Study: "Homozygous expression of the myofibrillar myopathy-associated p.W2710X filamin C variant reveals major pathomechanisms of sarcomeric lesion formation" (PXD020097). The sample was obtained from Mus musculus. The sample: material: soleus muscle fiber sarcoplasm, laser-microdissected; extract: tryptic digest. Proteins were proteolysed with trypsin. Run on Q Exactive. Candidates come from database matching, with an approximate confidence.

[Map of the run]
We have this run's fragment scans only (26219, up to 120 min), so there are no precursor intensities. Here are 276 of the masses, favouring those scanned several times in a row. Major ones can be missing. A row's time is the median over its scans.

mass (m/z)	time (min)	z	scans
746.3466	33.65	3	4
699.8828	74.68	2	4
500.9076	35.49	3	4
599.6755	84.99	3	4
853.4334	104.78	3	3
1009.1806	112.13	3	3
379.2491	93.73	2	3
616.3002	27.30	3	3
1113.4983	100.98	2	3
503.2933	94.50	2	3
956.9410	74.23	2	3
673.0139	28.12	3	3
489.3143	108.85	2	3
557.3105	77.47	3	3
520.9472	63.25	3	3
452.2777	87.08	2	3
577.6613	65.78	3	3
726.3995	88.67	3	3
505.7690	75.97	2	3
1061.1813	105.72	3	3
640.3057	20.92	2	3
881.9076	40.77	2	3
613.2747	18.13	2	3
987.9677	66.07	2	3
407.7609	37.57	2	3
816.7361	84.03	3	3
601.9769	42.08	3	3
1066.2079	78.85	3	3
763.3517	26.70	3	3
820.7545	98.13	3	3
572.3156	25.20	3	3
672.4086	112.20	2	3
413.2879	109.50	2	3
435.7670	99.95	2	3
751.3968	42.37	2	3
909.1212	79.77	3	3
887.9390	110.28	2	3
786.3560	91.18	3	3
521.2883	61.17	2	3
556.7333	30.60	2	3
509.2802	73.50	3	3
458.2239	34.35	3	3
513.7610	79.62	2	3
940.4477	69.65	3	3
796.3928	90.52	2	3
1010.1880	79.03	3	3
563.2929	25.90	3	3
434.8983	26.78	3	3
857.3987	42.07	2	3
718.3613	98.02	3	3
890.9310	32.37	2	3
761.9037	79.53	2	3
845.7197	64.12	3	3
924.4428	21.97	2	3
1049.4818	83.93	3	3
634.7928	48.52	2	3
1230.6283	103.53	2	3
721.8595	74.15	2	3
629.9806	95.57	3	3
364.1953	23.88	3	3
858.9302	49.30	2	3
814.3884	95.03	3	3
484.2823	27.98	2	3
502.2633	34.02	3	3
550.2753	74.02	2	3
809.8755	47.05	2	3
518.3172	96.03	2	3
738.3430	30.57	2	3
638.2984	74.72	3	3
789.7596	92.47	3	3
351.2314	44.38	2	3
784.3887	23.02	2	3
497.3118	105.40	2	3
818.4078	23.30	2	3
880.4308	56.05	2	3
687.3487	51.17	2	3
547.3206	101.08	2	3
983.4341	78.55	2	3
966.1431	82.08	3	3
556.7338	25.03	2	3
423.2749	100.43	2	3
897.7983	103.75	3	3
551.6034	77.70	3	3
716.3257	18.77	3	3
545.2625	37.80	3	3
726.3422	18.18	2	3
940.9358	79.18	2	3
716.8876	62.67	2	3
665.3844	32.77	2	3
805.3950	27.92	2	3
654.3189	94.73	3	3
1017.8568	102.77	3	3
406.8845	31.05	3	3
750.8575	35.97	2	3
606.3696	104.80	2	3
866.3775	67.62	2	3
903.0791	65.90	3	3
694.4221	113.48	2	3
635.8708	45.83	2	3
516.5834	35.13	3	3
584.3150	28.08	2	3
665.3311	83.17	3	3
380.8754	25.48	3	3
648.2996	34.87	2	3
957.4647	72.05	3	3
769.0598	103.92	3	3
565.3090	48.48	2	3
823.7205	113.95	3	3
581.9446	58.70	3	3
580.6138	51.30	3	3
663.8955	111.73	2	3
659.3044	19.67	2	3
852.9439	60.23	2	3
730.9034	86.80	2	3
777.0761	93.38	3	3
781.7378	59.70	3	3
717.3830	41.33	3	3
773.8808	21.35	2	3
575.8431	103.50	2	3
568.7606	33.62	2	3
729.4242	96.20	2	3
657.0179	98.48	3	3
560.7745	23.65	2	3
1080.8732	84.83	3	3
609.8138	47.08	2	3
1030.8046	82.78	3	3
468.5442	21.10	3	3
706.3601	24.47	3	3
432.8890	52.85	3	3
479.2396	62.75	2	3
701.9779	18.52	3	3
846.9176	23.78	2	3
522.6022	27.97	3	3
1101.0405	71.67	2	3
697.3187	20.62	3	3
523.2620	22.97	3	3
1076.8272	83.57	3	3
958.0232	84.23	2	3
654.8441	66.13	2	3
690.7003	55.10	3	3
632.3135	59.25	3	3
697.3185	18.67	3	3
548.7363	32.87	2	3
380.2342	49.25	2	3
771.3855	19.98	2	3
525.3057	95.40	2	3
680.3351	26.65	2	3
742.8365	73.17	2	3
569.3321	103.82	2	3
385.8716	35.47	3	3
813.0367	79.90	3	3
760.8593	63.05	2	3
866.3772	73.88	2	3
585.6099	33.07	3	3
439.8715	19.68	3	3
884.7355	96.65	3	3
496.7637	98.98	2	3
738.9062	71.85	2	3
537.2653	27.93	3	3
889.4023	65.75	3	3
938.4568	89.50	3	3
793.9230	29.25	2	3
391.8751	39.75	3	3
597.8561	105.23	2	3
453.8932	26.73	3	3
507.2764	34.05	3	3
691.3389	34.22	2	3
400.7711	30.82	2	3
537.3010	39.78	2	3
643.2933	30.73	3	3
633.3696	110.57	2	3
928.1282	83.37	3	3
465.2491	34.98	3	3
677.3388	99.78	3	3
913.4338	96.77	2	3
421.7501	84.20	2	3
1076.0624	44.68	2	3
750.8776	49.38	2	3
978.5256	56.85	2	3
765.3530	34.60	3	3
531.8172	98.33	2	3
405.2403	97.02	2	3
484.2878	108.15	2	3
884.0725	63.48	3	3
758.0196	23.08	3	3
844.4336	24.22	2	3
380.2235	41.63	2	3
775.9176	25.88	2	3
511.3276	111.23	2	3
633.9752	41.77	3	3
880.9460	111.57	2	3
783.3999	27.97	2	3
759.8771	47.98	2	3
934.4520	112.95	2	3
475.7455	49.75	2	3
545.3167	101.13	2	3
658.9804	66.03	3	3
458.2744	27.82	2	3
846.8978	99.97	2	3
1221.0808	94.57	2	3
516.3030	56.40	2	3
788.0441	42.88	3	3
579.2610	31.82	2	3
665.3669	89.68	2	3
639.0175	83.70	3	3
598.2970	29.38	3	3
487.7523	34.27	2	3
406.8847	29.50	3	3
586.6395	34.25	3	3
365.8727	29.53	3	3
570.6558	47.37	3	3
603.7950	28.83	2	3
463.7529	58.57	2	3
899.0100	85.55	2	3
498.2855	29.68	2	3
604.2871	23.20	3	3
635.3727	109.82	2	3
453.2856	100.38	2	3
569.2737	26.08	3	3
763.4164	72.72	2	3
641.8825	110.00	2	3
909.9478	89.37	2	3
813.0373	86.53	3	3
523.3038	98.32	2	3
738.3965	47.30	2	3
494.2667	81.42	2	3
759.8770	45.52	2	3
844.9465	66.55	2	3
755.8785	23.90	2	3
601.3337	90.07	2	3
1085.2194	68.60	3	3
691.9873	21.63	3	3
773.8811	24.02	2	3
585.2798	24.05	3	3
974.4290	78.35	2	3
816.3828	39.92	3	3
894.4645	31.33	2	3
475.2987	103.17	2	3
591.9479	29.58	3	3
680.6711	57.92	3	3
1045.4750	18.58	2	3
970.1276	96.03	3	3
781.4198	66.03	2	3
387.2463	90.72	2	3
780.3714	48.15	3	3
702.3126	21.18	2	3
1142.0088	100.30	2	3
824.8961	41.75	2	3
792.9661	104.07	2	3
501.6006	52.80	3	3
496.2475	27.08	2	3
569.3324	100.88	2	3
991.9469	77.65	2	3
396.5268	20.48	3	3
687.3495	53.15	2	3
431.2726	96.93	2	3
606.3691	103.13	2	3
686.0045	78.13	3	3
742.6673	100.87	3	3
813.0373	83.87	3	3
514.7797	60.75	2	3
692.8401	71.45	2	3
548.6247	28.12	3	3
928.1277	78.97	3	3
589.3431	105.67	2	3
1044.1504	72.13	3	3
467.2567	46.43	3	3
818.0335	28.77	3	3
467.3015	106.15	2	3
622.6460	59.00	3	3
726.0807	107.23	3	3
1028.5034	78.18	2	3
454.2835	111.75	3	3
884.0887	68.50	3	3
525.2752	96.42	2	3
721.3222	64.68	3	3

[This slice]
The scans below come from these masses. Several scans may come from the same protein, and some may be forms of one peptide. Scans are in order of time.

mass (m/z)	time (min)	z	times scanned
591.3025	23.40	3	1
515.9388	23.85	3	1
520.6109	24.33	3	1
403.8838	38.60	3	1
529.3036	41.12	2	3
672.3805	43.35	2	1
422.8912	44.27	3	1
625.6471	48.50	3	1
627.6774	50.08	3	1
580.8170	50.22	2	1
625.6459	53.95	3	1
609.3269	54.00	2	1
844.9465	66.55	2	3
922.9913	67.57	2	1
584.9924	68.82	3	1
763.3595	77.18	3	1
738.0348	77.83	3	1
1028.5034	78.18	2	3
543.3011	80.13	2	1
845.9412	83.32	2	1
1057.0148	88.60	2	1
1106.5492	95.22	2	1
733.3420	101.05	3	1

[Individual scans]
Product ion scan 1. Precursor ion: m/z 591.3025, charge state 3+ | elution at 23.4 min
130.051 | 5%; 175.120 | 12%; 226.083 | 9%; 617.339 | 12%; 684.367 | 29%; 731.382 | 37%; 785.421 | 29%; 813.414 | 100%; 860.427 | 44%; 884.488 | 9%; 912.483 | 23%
Peak labels: 175.120 (y(1) +R) | 617.339 (y(4) +EQK[Carbamidomethyl]) | 731.382 (y(5) +N) | 860.427 (y(6) +E) | 684.367 (b(6)) | 813.414 (b(7) +E) | 912.483 (b(8) +V) | 785.421 (a(7)) | 884.488 (a(8))
Proposed peptide: VRELEGEVENEQK[Carbamidomethyl]R
Match probability: 0.20
Alternatives: VRELEGEVENE[Carbamidomethyl]QKR, 0.20; another sequence or form, 0.60
Positional isomers that this scan does not fully resolve.

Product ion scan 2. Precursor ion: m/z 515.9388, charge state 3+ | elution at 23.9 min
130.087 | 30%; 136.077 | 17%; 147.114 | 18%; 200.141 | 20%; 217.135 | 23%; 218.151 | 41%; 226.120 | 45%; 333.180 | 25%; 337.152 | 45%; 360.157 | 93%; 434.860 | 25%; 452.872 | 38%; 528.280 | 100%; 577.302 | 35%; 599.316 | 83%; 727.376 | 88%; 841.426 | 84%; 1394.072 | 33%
Peak labels: 147.114 (y(1) +K) | 218.151 (y(2) +A) | 333.180 (y(3) +D) | 577.302 (y(5) +PF) | 528.280 (b(4)) | 599.316 (b(5) +A) | 727.376 (b(6) +Q) | 841.426 (b(7) +N) | 130.087 (y(1)-NH3) | 200.141 (y(2)-H2O) | 360.157 (int PFD)
Proposed peptide: ERIEAQNKPFDAK
Match probability: 0.99

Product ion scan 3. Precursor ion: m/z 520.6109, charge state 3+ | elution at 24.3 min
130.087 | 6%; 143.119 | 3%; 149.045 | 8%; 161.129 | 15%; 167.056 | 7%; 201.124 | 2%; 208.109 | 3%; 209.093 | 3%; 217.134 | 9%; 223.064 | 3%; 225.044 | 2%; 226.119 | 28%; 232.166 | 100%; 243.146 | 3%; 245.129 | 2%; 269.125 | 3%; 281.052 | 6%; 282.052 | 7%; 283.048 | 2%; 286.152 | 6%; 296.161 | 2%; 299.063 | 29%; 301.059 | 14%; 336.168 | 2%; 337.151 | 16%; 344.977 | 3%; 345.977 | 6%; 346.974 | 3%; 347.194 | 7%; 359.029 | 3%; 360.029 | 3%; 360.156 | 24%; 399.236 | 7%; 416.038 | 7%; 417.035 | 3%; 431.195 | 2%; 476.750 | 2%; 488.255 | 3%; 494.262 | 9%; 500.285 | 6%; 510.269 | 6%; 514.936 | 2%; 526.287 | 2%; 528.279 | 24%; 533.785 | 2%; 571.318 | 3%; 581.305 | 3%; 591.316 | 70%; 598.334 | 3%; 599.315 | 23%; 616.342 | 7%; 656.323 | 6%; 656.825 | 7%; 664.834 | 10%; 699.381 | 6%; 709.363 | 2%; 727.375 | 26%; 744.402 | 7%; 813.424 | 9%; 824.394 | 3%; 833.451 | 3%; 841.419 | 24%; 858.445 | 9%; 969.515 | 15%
Peak labels: no assignments
Proposed peptide: unidentified

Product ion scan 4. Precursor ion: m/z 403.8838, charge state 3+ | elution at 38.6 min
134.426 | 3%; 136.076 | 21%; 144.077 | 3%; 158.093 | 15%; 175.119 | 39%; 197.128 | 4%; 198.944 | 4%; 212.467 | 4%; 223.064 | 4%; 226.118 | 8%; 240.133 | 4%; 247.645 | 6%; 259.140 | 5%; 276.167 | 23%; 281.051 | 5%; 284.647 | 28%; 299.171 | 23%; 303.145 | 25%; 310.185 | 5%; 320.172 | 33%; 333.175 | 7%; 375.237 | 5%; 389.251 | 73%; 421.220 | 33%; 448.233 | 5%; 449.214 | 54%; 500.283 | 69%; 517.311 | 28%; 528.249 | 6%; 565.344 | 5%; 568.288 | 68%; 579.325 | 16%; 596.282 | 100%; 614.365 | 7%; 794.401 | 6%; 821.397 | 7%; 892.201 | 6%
Peak labels: 175.119 (y(1) +R) | 276.167 (y(2) +T) | 389.251 (y(3) +L) | 517.311 (y(4) +Q) | 614.365 (y(5) +P) | 320.172 (b(2) +YR) | 449.214 (b(3) +E) | 596.282 (b(4) +F) | 821.397 (b(6) +PQ) | 158.093 (y(1)-NH3) | 259.140 (y(2)-NH3) | 500.283 (y(4)-NH3) | 299.171 (y(5)-NH3(2+)) | 303.145 (b(2)-NH3) | 421.220 (a(3)) | 568.288 (a(4)) | 226.118 (int PQ) | 136.076 (imm. Y)
Proposed peptide: YREFPQLTR
Match probability: 0.99

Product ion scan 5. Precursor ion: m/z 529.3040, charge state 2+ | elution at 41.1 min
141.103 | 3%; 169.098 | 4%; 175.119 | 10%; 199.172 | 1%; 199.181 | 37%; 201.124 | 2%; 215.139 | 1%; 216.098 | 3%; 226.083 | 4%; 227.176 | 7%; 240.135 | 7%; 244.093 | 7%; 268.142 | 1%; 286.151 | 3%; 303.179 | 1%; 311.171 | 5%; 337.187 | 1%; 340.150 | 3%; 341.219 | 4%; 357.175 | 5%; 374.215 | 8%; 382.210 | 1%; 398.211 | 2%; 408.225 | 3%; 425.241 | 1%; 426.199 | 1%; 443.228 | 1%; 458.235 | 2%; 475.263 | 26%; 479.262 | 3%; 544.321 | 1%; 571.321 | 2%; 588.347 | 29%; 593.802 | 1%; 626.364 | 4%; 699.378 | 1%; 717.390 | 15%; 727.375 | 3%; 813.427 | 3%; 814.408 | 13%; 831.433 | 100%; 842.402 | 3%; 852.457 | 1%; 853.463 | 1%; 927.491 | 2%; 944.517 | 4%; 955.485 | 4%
Peak labels: 175.119 (y(1) +R) | 303.179 (y(2) +Q) | 374.215 (y(3) +A) | 475.263 (y(4) +T) | 588.347 (y(5) +L) | 717.390 (y(6) +E) | 831.433 (y(7) +N) | 944.517 (y(8) +I) | 227.176 (b(2) +LI) | 341.219 (b(3) +N) | 286.151 (y(2)-NH3) | 458.235 (y(4)-NH3) | 571.321 (y(5)-NH3) | 699.378 (y(6)-H2O) | 813.427 (y(7)-H2O) | 814.408 (y(7)-NH3) | 927.491 (y(8)-NH3) | 199.181 (a(2)) | 215.139 (int LT) | 216.098 (int NE-CO) | 226.083 (int NE-H2O) | 244.093 (int NE) | 357.175 (int INE)
Proposed peptide: LINELTAQR
Match probability: 0.99

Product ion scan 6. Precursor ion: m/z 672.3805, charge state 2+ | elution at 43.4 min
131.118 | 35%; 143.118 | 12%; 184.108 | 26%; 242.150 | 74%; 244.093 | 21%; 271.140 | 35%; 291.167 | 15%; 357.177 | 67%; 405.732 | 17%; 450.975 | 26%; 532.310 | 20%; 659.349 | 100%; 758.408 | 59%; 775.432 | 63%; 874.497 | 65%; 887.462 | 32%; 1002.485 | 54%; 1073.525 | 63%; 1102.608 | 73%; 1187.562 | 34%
Peak labels: no assignments
Proposed peptide: unidentified

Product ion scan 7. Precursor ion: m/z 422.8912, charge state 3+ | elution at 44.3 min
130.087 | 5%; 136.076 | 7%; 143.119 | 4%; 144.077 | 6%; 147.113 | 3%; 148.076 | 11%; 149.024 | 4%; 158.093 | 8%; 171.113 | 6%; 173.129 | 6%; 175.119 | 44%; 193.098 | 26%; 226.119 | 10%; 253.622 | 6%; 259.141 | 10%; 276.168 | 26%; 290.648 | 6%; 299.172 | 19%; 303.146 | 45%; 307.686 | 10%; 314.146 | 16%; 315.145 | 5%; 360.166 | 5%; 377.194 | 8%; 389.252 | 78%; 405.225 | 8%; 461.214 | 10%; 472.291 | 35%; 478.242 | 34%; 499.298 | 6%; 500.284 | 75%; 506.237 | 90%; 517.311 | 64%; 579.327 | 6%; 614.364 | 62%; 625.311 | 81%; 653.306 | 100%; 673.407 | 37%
Compared with scan 4, the neutral mass is about 57.02 Da heavier. Shared peaks include that scan's y(1), y(2), y(3), y(4) and y(5). Shifted by that mass: that scan's b(2) to 377.194, b(3) to 506.237, b(4) to 653.306.
Peak labels: 175.119 (y(1) +R) | 276.168 (y(2) +T) | 389.252 (y(3) +L) | 517.311 (y(4) +Q) | 614.364 (y(5) +P) | 307.686 (y(5)(2+)) | 377.194 (b(2) +[Carbamidomethyl]-YR) | 506.237 (b(3) +E) | 253.622 (b(3)(2+)) | 653.306 (b(4) +F) | 158.093 (y(1)-NH3) | 259.141 (y(2)-NH3) | 499.298 (y(4)-H2O) | 500.284 (y(4)-NH3) | 299.172 (y(5)-NH3(2+)) | 360.166 (b(2)-NH3) | 193.098 (a(1)) | 478.242 (a(3)) | 625.311 (a(4)) | 226.119 (int PQ) | 136.076 (imm. Y)
Proposed peptide: [Carbamidomethyl]-YREFPQLTR
Match probability: 0.75
Alternatives: another sequence or form, 0.25

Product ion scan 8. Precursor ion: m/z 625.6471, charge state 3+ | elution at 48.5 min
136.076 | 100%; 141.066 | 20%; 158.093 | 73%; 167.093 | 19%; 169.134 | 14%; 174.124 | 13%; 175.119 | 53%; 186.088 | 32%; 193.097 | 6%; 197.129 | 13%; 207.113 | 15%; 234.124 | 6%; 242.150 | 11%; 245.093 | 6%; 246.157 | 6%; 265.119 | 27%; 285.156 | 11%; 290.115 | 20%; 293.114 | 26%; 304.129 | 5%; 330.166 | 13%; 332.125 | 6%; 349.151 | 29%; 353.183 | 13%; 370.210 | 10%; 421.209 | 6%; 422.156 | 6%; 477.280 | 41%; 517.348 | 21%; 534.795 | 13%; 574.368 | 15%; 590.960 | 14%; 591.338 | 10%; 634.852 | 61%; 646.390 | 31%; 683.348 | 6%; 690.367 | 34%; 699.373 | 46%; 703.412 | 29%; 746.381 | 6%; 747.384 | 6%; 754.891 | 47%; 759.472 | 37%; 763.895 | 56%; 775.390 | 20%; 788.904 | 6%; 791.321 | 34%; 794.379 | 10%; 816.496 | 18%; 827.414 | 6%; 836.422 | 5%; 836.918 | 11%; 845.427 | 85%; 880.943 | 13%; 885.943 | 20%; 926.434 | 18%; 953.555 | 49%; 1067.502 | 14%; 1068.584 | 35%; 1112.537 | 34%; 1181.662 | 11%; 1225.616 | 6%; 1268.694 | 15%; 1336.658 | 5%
Peak labels: 175.119 (y(1) +R) | 517.348 (y(4) +TLK) | 646.390 (y(5) +E) | 759.472 (y(6) +L) | 953.555 (y(7) +H[Carbamidomethyl]) | 477.280 (y(7)(2+)) | 1068.584 (y(8) +D) | 534.795 (y(8)(2+)) | 1181.662 (y(9) +L) | 591.338 (y(9)(2+)) | 1268.694 (y(10) +S) | 634.852 (y(10)(2+)) | 699.373 (y(11)(2+) +E) | 763.895 (y(12)(2+) +E) | 845.427 (y(13)(2+) +Y) | 880.943 (y(14)(2+) +A) | 186.088 (b(2) +NA) | 349.151 (b(3) +Y) | 690.367 (y(11)-H2O(2+)) | 754.891 (y(12)-H2O(2+)) | 836.422 (y(13)-H2O(2+)) | 836.918 (y(13)-NH3(2+)) | 332.125 (b(3)-NH3) | 158.093 (a(2)) | 265.119 (int YE-CO) | 293.114 (int YE) | 330.166 (int ESL) | 422.156 (int YEE) | 136.076 (imm. Y)
Proposed peptide: NAYEESLDH[Carbamidomethyl]LETLKR
Match probability: 0.55
Alternatives: NAYEESLDHLETLK[Carbamidomethyl]R, 0.10; NAYEESLDHLE[Carbamidomethyl]TLKR, 0.05; another sequence or form, 0.30
Positional isomers that this scan does not fully resolve.

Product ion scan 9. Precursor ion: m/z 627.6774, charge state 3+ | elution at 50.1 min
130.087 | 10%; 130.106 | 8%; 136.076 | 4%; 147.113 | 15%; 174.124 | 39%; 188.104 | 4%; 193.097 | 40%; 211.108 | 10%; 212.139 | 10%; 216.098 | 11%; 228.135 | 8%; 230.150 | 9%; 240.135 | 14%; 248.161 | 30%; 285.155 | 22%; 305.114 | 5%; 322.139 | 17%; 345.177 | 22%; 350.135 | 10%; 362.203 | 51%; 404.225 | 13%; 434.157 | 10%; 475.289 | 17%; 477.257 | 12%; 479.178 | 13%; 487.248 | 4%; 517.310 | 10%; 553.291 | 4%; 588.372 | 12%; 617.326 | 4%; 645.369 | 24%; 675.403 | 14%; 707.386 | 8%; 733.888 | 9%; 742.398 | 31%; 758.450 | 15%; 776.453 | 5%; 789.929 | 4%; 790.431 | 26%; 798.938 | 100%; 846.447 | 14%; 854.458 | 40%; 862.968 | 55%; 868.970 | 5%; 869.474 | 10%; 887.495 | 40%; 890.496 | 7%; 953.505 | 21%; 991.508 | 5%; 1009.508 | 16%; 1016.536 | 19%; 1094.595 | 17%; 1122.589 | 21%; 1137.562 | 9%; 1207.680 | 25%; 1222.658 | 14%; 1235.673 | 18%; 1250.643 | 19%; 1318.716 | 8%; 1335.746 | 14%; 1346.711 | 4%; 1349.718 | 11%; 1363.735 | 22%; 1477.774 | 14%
Peak labels: no assignments
Proposed peptide: no reliable match

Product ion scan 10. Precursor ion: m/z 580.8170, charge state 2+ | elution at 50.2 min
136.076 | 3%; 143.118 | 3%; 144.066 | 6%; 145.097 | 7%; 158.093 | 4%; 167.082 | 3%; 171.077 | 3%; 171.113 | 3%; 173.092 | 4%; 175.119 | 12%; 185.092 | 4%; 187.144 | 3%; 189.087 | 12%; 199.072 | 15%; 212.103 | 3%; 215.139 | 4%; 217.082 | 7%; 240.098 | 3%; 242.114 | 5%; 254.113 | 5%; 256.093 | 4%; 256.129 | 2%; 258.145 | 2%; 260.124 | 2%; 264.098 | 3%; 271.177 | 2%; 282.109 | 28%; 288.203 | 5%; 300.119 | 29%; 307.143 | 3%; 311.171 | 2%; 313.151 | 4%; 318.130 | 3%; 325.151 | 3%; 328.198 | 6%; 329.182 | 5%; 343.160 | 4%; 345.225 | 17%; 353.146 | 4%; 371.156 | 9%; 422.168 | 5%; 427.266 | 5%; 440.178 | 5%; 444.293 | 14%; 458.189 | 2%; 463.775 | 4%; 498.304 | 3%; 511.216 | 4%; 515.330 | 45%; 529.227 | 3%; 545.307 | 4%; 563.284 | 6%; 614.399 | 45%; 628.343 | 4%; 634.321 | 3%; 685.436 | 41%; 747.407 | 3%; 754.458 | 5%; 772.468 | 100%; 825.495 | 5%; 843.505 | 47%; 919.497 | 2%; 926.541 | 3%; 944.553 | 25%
Peak labels: 175.119 (y(1) +R) | 288.203 (y(2) +L) | 345.225 (y(3) +G) | 444.293 (y(4) +V) | 515.330 (y(5) +A) | 614.399 (y(6) +V) | 685.436 (y(7) +A) | 772.468 (y(8) +S) | 843.505 (y(9) +A) | 944.553 (y(10) +T) | 217.082 (b(2) +DT) | 318.130 (b(3) +T) | 158.093 (y(1)-NH3) | 271.177 (y(2)-NH3) | 328.198 (y(3)-NH3) | 427.266 (y(4)-NH3) | 498.304 (y(5)-NH3) | 754.458 (y(8)-H2O) | 825.495 (y(9)-H2O) | 926.541 (y(10)-H2O) | 463.775 (y(10)-H2O(2+)) | 199.072 (b(2)-H2O) | 300.119 (b(3)-H2O) | 371.156 (b(4)-H2O) | 458.189 (b(5)-H2O) | 529.227 (b(6)-H2O) | 189.087 (a(2)) | 143.118 (int AV-CO) | 145.097 (int TA-CO) | 171.113 (int AV) | 173.092 (int TA) | 242.114 (int TAS-H2O) | 258.145 (int SAV) | 260.124 (int TAS) | 329.182 (int ASAV)
Proposed peptide: DTTASAVAVGLR
Match probability: 0.99

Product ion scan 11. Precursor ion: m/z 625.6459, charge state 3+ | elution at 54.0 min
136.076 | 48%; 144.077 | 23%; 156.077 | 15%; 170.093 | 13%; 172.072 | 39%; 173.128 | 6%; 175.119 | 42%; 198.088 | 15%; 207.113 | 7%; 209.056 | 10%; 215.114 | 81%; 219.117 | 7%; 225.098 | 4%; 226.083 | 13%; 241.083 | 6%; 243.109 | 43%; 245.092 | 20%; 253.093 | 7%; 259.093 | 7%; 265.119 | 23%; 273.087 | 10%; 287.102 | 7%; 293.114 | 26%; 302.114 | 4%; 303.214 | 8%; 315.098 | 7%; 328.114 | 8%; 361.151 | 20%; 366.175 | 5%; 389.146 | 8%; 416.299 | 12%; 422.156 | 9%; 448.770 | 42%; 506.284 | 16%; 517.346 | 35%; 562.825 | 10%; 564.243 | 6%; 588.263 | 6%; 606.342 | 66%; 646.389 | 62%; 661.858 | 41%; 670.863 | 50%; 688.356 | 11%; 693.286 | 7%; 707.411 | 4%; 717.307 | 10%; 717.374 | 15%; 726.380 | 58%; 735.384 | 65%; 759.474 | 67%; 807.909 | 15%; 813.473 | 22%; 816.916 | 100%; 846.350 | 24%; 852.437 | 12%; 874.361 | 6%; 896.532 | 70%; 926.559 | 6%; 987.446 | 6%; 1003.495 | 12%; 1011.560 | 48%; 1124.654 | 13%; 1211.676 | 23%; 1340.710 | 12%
Peak labels: 175.119 (y(1) +R) | 303.214 (y(2) +K) | 416.299 (y(3) +L) | 517.346 (y(4) +T) | 646.389 (y(5) +E) | 759.474 (y(6) +L) | 896.532 (y(7) +H) | 448.770 (y(7)(2+)) | 1011.560 (y(8) +D) | 506.284 (y(8)(2+)) | 1124.654 (y(9) +L) | 562.825 (y(9)(2+)) | 1211.676 (y(10) +S) | 606.342 (y(10)(2+)) | 1340.710 (y(11) +E) | 670.863 (y(11)(2+)) | 735.384 (y(12)(2+) +E) | 816.916 (y(13)(2+) +Y) | 852.437 (y(14)(2+) +A) | 172.072 (b(1) +[Carbamidomethyl]-N) | 243.109 (b(2) +A) | 661.858 (y(11)-H2O(2+)) | 726.380 (y(12)-H2O(2+)) | 807.909 (y(13)-H2O(2+)) | 225.098 (b(2)-H2O) | 226.083 (b(2)-NH3) | 389.146 (b(3)-NH3) | 144.077 (a(1)) | 215.114 (a(2)) | 241.083 (int EE-H2O) | 253.093 (int DH) | 259.093 (int EE) | 265.119 (int YE-CO) | 293.114 (int YE) | 366.175 (int LDH) | 422.156 (int YEE) | 136.076 (imm. Y)
Proposed peptide: [Carbamidomethyl]-NAYEESLDHLETLKR
Match probability: 0.85
Alternatives: another sequence or form, 0.15

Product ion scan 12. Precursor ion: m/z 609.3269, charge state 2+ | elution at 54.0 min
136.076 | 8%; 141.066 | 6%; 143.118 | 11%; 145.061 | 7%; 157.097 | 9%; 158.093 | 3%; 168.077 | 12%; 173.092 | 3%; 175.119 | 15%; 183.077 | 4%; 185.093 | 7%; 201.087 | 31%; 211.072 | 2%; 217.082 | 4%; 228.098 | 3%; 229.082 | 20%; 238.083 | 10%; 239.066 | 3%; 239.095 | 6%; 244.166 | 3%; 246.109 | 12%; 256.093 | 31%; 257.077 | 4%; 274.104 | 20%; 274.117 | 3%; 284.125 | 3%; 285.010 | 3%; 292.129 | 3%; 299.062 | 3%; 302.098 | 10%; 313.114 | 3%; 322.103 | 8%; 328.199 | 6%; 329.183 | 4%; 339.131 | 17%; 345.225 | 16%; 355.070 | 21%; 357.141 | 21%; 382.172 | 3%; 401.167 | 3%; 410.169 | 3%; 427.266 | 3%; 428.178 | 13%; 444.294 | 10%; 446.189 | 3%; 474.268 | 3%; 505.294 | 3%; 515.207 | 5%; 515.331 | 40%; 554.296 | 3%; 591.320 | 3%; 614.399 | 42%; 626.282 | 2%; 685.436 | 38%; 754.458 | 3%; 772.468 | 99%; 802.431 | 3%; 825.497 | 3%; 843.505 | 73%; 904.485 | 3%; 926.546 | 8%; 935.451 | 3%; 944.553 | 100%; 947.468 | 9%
Against scan 10, the neutral mass is about 57.02 Da heavier. Shared peaks include that scan's y(3), y(4), y(5), y(6), y(7), y(8), y(9) and y(10). Shifted by that mass: scan 10's b(2) to 274.104.
Peak labels: 175.119 (y(1) +R) | 345.225 (y(3) +GL) | 444.294 (y(4) +V) | 515.331 (y(5) +A) | 614.399 (y(6) +V) | 685.436 (y(7) +A) | 772.468 (y(8) +S) | 843.505 (y(9) +A) | 944.553 (y(10) +T) | 274.104 (b(2) +[Carbamidomethyl]-DT) | 446.189 (b(4) +TA) | 158.093 (y(1)-NH3) | 328.199 (y(3)-NH3) | 427.266 (y(4)-NH3) | 754.458 (y(8)-H2O) | 825.497 (y(9)-H2O) | 926.546 (y(10)-H2O) | 256.093 (b(2)-H2O) | 357.141 (b(3)-H2O) | 428.178 (b(4)-H2O) | 515.207 (b(5)-H2O) | 145.061 (a(1)) | 246.109 (a(2)) | 157.097 (int VG) | 173.092 (int TA) | 329.183 (int ASAV)
Proposed peptide: [Carbamidomethyl]-DTTASAVAVGLR
Match probability: 0.60
Alternatives: D[Carbamidomethyl]TTASAVAVGLR, 0.10; another sequence or form, 0.30
Positional isomers that this scan does not fully resolve.

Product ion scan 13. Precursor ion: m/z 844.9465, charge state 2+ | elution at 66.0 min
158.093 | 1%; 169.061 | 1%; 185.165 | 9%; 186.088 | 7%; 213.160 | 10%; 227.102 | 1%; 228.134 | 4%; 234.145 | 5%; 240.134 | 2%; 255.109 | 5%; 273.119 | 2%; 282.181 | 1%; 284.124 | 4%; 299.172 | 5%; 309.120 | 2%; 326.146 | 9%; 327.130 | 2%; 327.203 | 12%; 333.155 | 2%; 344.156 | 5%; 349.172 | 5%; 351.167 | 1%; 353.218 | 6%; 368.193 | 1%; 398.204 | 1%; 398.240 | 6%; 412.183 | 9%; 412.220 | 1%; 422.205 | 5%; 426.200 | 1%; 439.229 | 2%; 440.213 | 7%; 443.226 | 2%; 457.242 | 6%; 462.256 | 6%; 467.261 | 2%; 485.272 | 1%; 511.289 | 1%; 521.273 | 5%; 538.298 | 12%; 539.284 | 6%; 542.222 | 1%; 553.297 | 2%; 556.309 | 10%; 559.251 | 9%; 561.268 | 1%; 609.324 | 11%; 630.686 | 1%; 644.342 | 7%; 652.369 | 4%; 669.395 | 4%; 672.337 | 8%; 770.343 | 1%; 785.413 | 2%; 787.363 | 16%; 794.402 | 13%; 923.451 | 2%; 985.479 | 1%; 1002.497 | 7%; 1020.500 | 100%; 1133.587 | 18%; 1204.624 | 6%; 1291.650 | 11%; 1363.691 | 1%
Peak labels: 234.145 (y(2) +SK) | 349.172 (y(3) +D) | 462.256 (y(4) +I) | 609.324 (y(5) +F) | 794.402 (y(7) +GQ) | 923.451 (y(8) +E) | 1020.500 (y(9) +P) | 1133.587 (y(10) +I) | 1204.624 (y(11) +A) | 1291.650 (y(12) +S) | 213.160 (b(2) +VL) | 327.203 (b(3) +N) | 398.240 (b(4) +A) | 485.272 (b(5) +S) | 556.309 (b(6) +A) | 669.395 (b(7) +I) | 1002.497 (y(9)-H2O) | 467.261 (b(5)-H2O) | 538.298 (b(6)-H2O) | 539.284 (b(6)-NH3) | 652.369 (b(7)-NH3) | 185.165 (a(2)) | 158.093 (int NA-CO) | 186.088 (int NA) | 227.102 (int PE) | 228.134 (int LN) | 255.109 (int NAS-H2O) | 273.119 (int NAS) | 282.181 (int AIP) | 284.124 (int PEG) | 299.172 (int LNA) | 333.155 (int GQF) | 344.156 (int NASA) | 412.183 (int PEGQ) | 559.251 (int PEGQF) | 672.337 (int PEGQFI)
Proposed peptide: VLNASAIPEGQFIDSK
Match probability: 0.99

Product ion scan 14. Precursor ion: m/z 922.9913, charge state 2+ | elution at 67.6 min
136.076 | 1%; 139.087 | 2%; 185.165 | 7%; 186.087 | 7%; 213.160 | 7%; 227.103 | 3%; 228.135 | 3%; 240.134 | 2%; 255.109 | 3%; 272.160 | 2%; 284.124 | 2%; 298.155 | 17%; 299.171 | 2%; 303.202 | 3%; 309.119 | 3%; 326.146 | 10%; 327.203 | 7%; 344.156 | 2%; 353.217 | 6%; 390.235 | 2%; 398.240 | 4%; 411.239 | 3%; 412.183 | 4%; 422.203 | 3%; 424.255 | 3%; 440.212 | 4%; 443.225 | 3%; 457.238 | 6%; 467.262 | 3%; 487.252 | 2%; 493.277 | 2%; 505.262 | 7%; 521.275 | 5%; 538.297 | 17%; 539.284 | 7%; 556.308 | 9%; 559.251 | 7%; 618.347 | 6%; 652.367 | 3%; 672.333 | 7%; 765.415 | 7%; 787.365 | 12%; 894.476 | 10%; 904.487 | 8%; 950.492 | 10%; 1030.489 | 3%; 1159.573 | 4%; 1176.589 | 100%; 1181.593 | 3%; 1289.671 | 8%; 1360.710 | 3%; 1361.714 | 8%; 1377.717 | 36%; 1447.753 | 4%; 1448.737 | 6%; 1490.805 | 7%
Relative to scan 13, the neutral mass is about 156.09 Da heavier. Recurring here: scan 13's b(2), b(3), b(4) and b(6). Moved by the same mass: scan 13's y(2) to 390.235 (y(3) here), y(3) to 505.262 (y(4) here), y(4) to 618.347 (y(5) here), y(5) to 765.415 (y(6) here), y(7) to 950.492 (y(8) here).
Peak labels: 303.202 (y(2) +K[Formyl]K) | 390.235 (y(3) +S) | 505.262 (y(4) +D) | 618.347 (y(5) +I) | 765.415 (y(6) +F) | 950.492 (y(8) +GQ) | 1176.589 (y(10) +PE) | 1289.671 (y(11) +I) | 1360.710 (y(12) +A) | 1447.753 (y(13) +S) | 213.160 (b(2) +VL) | 327.203 (b(3) +N) | 398.240 (b(4) +A) | 556.308 (b(6) +SA) | 487.252 (y(4)-H2O) | 1159.573 (y(10)-NH3) | 467.262 (b(5)-H2O) | 538.297 (b(6)-H2O) | 539.284 (b(6)-NH3) | 652.367 (b(7)-NH3) | 185.165 (a(2)) | 186.087 (int NA) | 227.103 (int PE) | 228.135 (int LN) | 272.160 (int SAI) | 284.124 (int PEG) | 299.171 (int LNA) | 344.156 (int NASA) | 412.183 (int PEGQ) | 559.251 (int PEGQF) | 672.333 (int PEGQFI)
Proposed peptide: VLNASAIPEGQFIDSK[Formyl]K
Match probability: 0.85
Alternatives: another sequence or form, 0.15

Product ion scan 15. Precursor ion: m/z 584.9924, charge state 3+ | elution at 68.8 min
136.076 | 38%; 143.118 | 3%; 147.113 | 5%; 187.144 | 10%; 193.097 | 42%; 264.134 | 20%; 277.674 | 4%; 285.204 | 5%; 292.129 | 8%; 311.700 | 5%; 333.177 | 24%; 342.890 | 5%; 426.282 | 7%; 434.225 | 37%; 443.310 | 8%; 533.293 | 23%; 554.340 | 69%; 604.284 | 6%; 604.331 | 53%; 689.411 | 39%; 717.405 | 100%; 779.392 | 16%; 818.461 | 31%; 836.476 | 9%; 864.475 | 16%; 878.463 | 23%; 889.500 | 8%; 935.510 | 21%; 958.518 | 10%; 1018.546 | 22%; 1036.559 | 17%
Peak labels: 147.113 (y(1) +K) | 333.177 (y(3) +GE) | 434.225 (y(4) +T) | 533.293 (y(5) +V) | 604.331 (y(6) +A) | 818.461 (y(8) +TI) | 889.500 (y(9) +A) | 426.282 (b(3) +[Carbamidomethyl]-RVI) | 554.340 (b(4) +Q) | 277.674 (b(4)(2+)) | 717.405 (b(5) +Y) | 864.475 (b(6) +F) | 935.510 (b(7) +A) | 1036.559 (b(8) +T) | 1018.546 (b(8)-H2O) | 285.204 (a(2)) | 689.411 (a(5)) | 836.476 (a(6)) | 264.134 (int QY-CO) | 292.129 (int QY) | 136.076 (imm. Y)
Proposed peptide: [Carbamidomethyl]-RVIQYFATIAVTGEK
Match probability: 0.70
Alternatives: another sequence or form, 0.30

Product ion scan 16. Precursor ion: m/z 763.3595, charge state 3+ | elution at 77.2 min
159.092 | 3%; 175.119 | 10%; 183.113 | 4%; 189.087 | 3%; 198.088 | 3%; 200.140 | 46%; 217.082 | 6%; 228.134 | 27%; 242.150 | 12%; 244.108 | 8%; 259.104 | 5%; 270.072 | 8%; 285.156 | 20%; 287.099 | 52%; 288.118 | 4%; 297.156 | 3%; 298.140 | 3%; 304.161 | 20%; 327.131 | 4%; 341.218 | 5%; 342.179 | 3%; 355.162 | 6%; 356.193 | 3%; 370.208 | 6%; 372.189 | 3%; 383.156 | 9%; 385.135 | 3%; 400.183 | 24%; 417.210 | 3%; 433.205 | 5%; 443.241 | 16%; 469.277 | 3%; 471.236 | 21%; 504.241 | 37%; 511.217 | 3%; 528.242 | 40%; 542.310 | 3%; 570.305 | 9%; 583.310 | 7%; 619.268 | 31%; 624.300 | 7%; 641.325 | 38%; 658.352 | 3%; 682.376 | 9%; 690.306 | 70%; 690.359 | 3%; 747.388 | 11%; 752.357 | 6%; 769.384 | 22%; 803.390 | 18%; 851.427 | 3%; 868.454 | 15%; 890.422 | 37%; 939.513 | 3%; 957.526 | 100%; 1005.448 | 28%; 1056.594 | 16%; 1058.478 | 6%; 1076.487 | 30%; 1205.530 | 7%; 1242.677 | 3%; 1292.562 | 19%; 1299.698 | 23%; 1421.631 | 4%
Peak labels: 175.119 (y(1) +R) | 304.161 (y(2) +E) | 433.205 (y(3) +E) | 504.241 (y(4) +A) | 619.268 (y(5) +D) | 690.306 (y(6) +A) | 803.390 (y(7) +L) | 890.422 (y(8) +S) | 1005.448 (y(9) +D) | 1076.487 (y(10) +A) | 1205.530 (y(11) +E) | 1292.562 (y(12) +S) | 287.099 (b(2) +[Carbamidomethyl]-ND) | 400.183 (b(3) +L) | 528.242 (b(4) +Q) | 641.325 (b(5) +L) | 769.384 (b(6) +Q) | 868.454 (b(7) +V) | 1058.478 (y(10)-H2O) | 270.072 (b(2)-NH3) | 383.156 (b(3)-NH3) | 511.217 (b(4)-NH3) | 624.300 (b(5)-NH3) | 752.357 (b(6)-NH3) | 851.427 (b(7)-NH3) | 259.104 (a(2)) | 372.189 (a(3)) | 189.087 (int SE-CO) | 200.140 (int QV-CO) | 217.082 (int SE) | 228.134 (int QV) | 242.150 (int LQ) | 288.118 (int SEA) | 341.218 (int LQV) | 356.193 (int QVQ) | 370.208 (int QLQ) | 469.277 (int QLQV)
Proposed peptide: [Carbamidomethyl]-NDLQLQVQSEADSLADAEER
Match probability: 0.60
Alternatives: ND[Carbamidomethyl]LQLQVQSEADSLADAEER, 0.10; another sequence or form, 0.30
Positional isomers that this scan does not fully resolve.

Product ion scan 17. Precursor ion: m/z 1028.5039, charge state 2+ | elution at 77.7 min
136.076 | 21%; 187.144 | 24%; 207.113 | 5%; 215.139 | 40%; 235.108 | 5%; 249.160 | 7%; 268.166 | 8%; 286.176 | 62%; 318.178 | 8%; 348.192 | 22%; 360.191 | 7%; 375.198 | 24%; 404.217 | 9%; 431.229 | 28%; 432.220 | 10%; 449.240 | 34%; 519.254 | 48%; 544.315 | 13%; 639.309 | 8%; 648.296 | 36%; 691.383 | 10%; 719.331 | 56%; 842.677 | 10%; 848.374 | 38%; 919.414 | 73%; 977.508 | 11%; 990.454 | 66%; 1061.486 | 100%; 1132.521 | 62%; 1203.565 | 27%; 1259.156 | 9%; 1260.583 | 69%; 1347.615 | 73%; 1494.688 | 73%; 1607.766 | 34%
Peak labels: 318.178 (y(4)) | 375.198 (y(5) +G) | 432.220 (y(6) +G) | 519.254 (y(7) +S) | 648.296 (y(8) +E) | 719.331 (y(9) +A) | 848.374 (y(10) +E) | 919.414 (y(11) +A) | 990.454 (y(12) +A) | 1061.486 (y(13) +A) | 1132.521 (y(14) +A) | 1203.565 (y(15) +A) | 1260.583 (y(16) +G) | 1347.615 (y(17) +S) | 1494.688 (y(18) +F) | 1607.766 (y(19) +L) | 215.139 (b(2) +TL) | 286.176 (b(3) +A) | 449.240 (b(4) +Y) | 268.166 (b(3)-H2O) | 431.229 (b(4)-H2O) | 544.315 (b(5)-H2O) | 691.383 (b(6)-H2O) | 977.508 (b(10)-H2O) | 187.144 (a(2)) | 207.113 (int AY-CO) | 235.108 (int AY) | 348.192 (int LAY) | 136.076 (imm. Y)
Proposed peptide: TLAYLFSGAAAAAEAESGGGGGK
Match probability: 0.99

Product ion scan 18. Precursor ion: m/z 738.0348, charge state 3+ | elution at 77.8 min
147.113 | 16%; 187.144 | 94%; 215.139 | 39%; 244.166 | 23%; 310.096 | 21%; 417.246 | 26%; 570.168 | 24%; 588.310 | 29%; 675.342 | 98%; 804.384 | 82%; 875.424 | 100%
Peak labels: 147.113 (y(1) +K) | 417.246 (y(4) +GGK[Formyl]) | 588.310 (y(7) +GGG) | 675.342 (y(8) +S) | 804.384 (y(9) +E) | 875.424 (y(10) +A) | 215.139 (b(2) +TL) | 187.144 (a(2))
Proposed peptide: TLAYLFSGAAAAAEAESGGGGGK[Formyl]K
Match probability: 0.40
Alternatives: another sequence or form, 0.60

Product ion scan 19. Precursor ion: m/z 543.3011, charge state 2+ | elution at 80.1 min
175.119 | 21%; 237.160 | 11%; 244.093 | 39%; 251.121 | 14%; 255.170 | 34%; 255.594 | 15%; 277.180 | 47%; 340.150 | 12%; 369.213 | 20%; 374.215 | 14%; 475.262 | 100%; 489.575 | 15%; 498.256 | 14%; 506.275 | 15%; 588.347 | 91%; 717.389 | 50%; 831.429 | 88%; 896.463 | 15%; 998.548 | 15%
Against scan 5, this peptide measures about 27.99 Da heavier. Recurring here: that scan's y(1), y(3), y(4), y(5), y(6) and y(7). Moved by the same mass: scan 5's b(2) to 255.170, b(3) to 369.213.
Peak labels: 175.119 (y(1) +R) | 374.215 (y(3) +AQ) | 475.262 (y(4) +T) | 588.347 (y(5) +L) | 717.389 (y(6) +E) | 831.429 (y(7) +N) | 255.170 (b(2) +[Formyl]-LI) | 369.213 (b(3) +N) | 498.256 (b(4) +E) | 237.160 (b(2)-H2O) | 244.093 (int NE)
Proposed peptide: [Formyl]-LINELTAQR
Match probability: 0.85
Alternatives: another sequence or form, 0.15

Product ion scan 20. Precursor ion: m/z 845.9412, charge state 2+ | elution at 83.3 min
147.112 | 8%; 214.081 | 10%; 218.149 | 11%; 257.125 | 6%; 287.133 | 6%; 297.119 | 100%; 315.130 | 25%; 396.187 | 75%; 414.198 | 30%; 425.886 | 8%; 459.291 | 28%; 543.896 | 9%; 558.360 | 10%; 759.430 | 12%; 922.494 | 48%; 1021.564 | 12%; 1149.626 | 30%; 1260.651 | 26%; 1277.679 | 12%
Peak labels: 147.112 (y(1) +K) | 218.149 (y(2) +A) | 459.291 (y(5) +GAL) | 558.360 (y(6) +V) | 759.430 (y(8) +NS) | 922.494 (y(9) +Y) | 1021.564 (y(10) +V) | 1149.626 (y(11) +Q) | 1277.679 (y(12) +Q) | 214.081 (b(2) +[Formyl]-GQ) | 315.130 (b(3) +T) | 414.198 (b(4) +V) | 1260.651 (y(12)-NH3) | 297.119 (b(3)-H2O) | 396.187 (b(4)-H2O) | 287.133 (a(3)) | 257.125 (int QQ)
Proposed peptide: [Formyl]-GQTVQQVYNSVGALAK
Match probability: 0.90

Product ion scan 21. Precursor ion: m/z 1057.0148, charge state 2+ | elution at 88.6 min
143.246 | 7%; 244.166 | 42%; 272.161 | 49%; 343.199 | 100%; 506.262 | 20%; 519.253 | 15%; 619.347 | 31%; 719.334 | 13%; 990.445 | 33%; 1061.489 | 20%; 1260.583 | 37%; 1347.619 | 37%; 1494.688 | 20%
Peak labels: 519.253 (y(7)) | 719.334 (y(9) +AE) | 990.445 (y(12) +AAE) | 1061.489 (y(13) +A) | 1260.583 (y(16) +GAA) | 1347.619 (y(17) +S) | 1494.688 (y(18) +F) | 272.161 (b(2) +[Carbamidomethyl]-TL) | 343.199 (b(3) +A) | 506.262 (b(4) +Y) | 619.347 (b(5) +L) | 244.166 (a(2))
Proposed peptide: [Carbamidomethyl]-TLAYLFSGAAAAAEAESGGGGGK
Match probability: 0.35
Alternatives: another sequence or form, 0.65

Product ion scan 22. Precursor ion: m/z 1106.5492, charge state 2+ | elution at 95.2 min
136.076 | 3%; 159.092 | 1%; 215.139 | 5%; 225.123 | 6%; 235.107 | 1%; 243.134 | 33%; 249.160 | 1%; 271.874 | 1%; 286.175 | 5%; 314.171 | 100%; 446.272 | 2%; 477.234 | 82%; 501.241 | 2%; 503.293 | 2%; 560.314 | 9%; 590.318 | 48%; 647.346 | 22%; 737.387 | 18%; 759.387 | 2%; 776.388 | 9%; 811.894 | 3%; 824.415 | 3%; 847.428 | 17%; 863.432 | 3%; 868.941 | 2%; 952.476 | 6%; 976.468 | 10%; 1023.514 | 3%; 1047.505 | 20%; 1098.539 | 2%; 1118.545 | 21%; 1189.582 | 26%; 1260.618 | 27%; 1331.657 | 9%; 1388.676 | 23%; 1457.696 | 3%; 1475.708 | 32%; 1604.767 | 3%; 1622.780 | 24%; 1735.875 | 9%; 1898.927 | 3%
Peak labels: 446.272 (y(5)) | 503.293 (y(6) +G) | 560.314 (y(7) +G) | 647.346 (y(8) +S) | 776.388 (y(9) +E) | 847.428 (y(10) +A) | 976.468 (y(11) +E) | 1047.505 (y(12) +A) | 1118.545 (y(13) +A) | 1189.582 (y(14) +A) | 1260.618 (y(15) +A) | 1331.657 (y(16) +A) | 1388.676 (y(17) +G) | 1475.708 (y(18) +S) | 1622.780 (y(19) +F) | 811.894 (y(19)(2+)) | 1735.875 (y(20) +L) | 1898.927 (y(21) +Y) | 243.134 (b(2) +[Formyl]-TL) | 314.171 (b(3) +A) | 477.234 (b(4) +Y) | 590.318 (b(5) +L) | 737.387 (b(6) +F) | 824.415 (b(7) +S) | 952.476 (b(9) +GA) | 1023.514 (b(10) +A) | 1457.696 (y(18)-H2O) | 1604.767 (y(19)-H2O) | 225.123 (b(2)-H2O) | 863.432 (b(8)-H2O) | 215.139 (a(2)) | 286.175 (a(3)) | 235.107 (int AY) | 136.076 (imm. Y)
Proposed peptide: [Formyl]-TLAYLFSGAAAAAEAESGGGGGKK
Match probability: 0.90

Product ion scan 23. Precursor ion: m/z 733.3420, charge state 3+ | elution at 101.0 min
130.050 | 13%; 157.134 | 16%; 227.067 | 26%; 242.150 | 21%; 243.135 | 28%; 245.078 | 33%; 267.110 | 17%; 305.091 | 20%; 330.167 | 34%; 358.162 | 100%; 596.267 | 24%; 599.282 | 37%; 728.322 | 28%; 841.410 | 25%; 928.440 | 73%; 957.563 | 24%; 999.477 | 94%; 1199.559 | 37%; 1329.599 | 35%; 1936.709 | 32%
Peak labels: 599.282 (y(5)) | 728.322 (y(6) +E) | 841.410 (y(7) +L) | 928.440 (y(8) +S) | 245.078 (b(2) +[Formyl]-SE) | 358.162 (b(3) +L) | 999.477 (b(9)) | 1199.559 (b(11) +AE) | 227.067 (b(2)-H2O) | 330.167 (a(3)) | 242.150 (int LQ) | 243.135 (int EL) | 267.110 (int EH)
Proposed peptide: [Formyl]-SELQAALEEAEASLEHEEGK
Match probability: 0.40
Alternatives: another sequence or form, 0.60

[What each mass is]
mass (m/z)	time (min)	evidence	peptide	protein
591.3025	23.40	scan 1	VRELEGEVENEQK[Carbamidomethyl]R (only a guess)	Myh1 (or a close relative), if the peptide is right
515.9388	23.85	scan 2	ERIEAQNKPFDAK	Myh1 (or a close relative)
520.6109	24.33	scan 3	unknown	-
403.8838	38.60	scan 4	YREFPQLTR	Ndufb2
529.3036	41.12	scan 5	LINELTAQR	Myh1 (or a close relative)
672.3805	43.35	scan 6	unknown	-
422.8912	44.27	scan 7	[Carbamidomethyl]-YREFPQLTR (uncertain)	Ndufb2, if the peptide is right
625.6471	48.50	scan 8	NAYEESLDH[Carbamidomethyl]LETLKR (uncertain)	Myh1, if the peptide is right
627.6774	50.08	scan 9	unknown	-
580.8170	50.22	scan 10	DTTASAVAVGLR	Hadha
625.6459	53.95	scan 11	[Carbamidomethyl]-NAYEESLDHLETLKR	Myh1
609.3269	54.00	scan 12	[Carbamidomethyl]-DTTASAVAVGLR (uncertain)	Hadha, if the peptide is right
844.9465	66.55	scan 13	VLNASAIPEGQFIDSK	Myh1 (or a close relative)
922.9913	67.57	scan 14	VLNASAIPEGQFIDSK[Formyl]K	Myh1 (or a close relative)
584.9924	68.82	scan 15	[Carbamidomethyl]-RVIQYFATIAVTGEK (uncertain)	Myh1, if the peptide is right
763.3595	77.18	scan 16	[Carbamidomethyl]-NDLQLQVQSEADSLADAEER (uncertain)	Myh1 (or a close relative), if the peptide is right
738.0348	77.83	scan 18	TLAYLFSGAAAAAEAESGGGGGK[Formyl]K (only a guess)	Myh1, if the peptide is right
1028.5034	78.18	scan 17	TLAYLFSGAAAAAEAESGGGGGK	Myh1
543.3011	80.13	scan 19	[Formyl]-LINELTAQR	Myh1 (or a close relative)
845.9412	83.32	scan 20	[Formyl]-GQTVQQVYNSVGALAK	Myh1 (or a close relative)
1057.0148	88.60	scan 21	[Carbamidomethyl]-TLAYLFSGAAAAAEAESGGGGGK (only a guess)	Myh1, if the peptide is right
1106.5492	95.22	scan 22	[Formyl]-TLAYLFSGAAAAAEAESGGGGGKK	Myh1
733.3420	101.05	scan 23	[Formyl]-SELQAALEEAEASLEHEEGK (only a guess)	Myh1, if the peptide is right

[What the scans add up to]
- Scans 2, 5, 11, 13, 14, 17, 19, 20 and 22: 8 peptides of Myosin-1 (Myh1, Q5SX40). These scans cover residues 23-35, 417-432, 619-642, 731-747, 1276-1284 and 1493-1507 of its 1942 residues. 5 of the peptides could also come from a close relative. Scans 1, 8, 15, 16, 18, 21 and 23 may belong here too.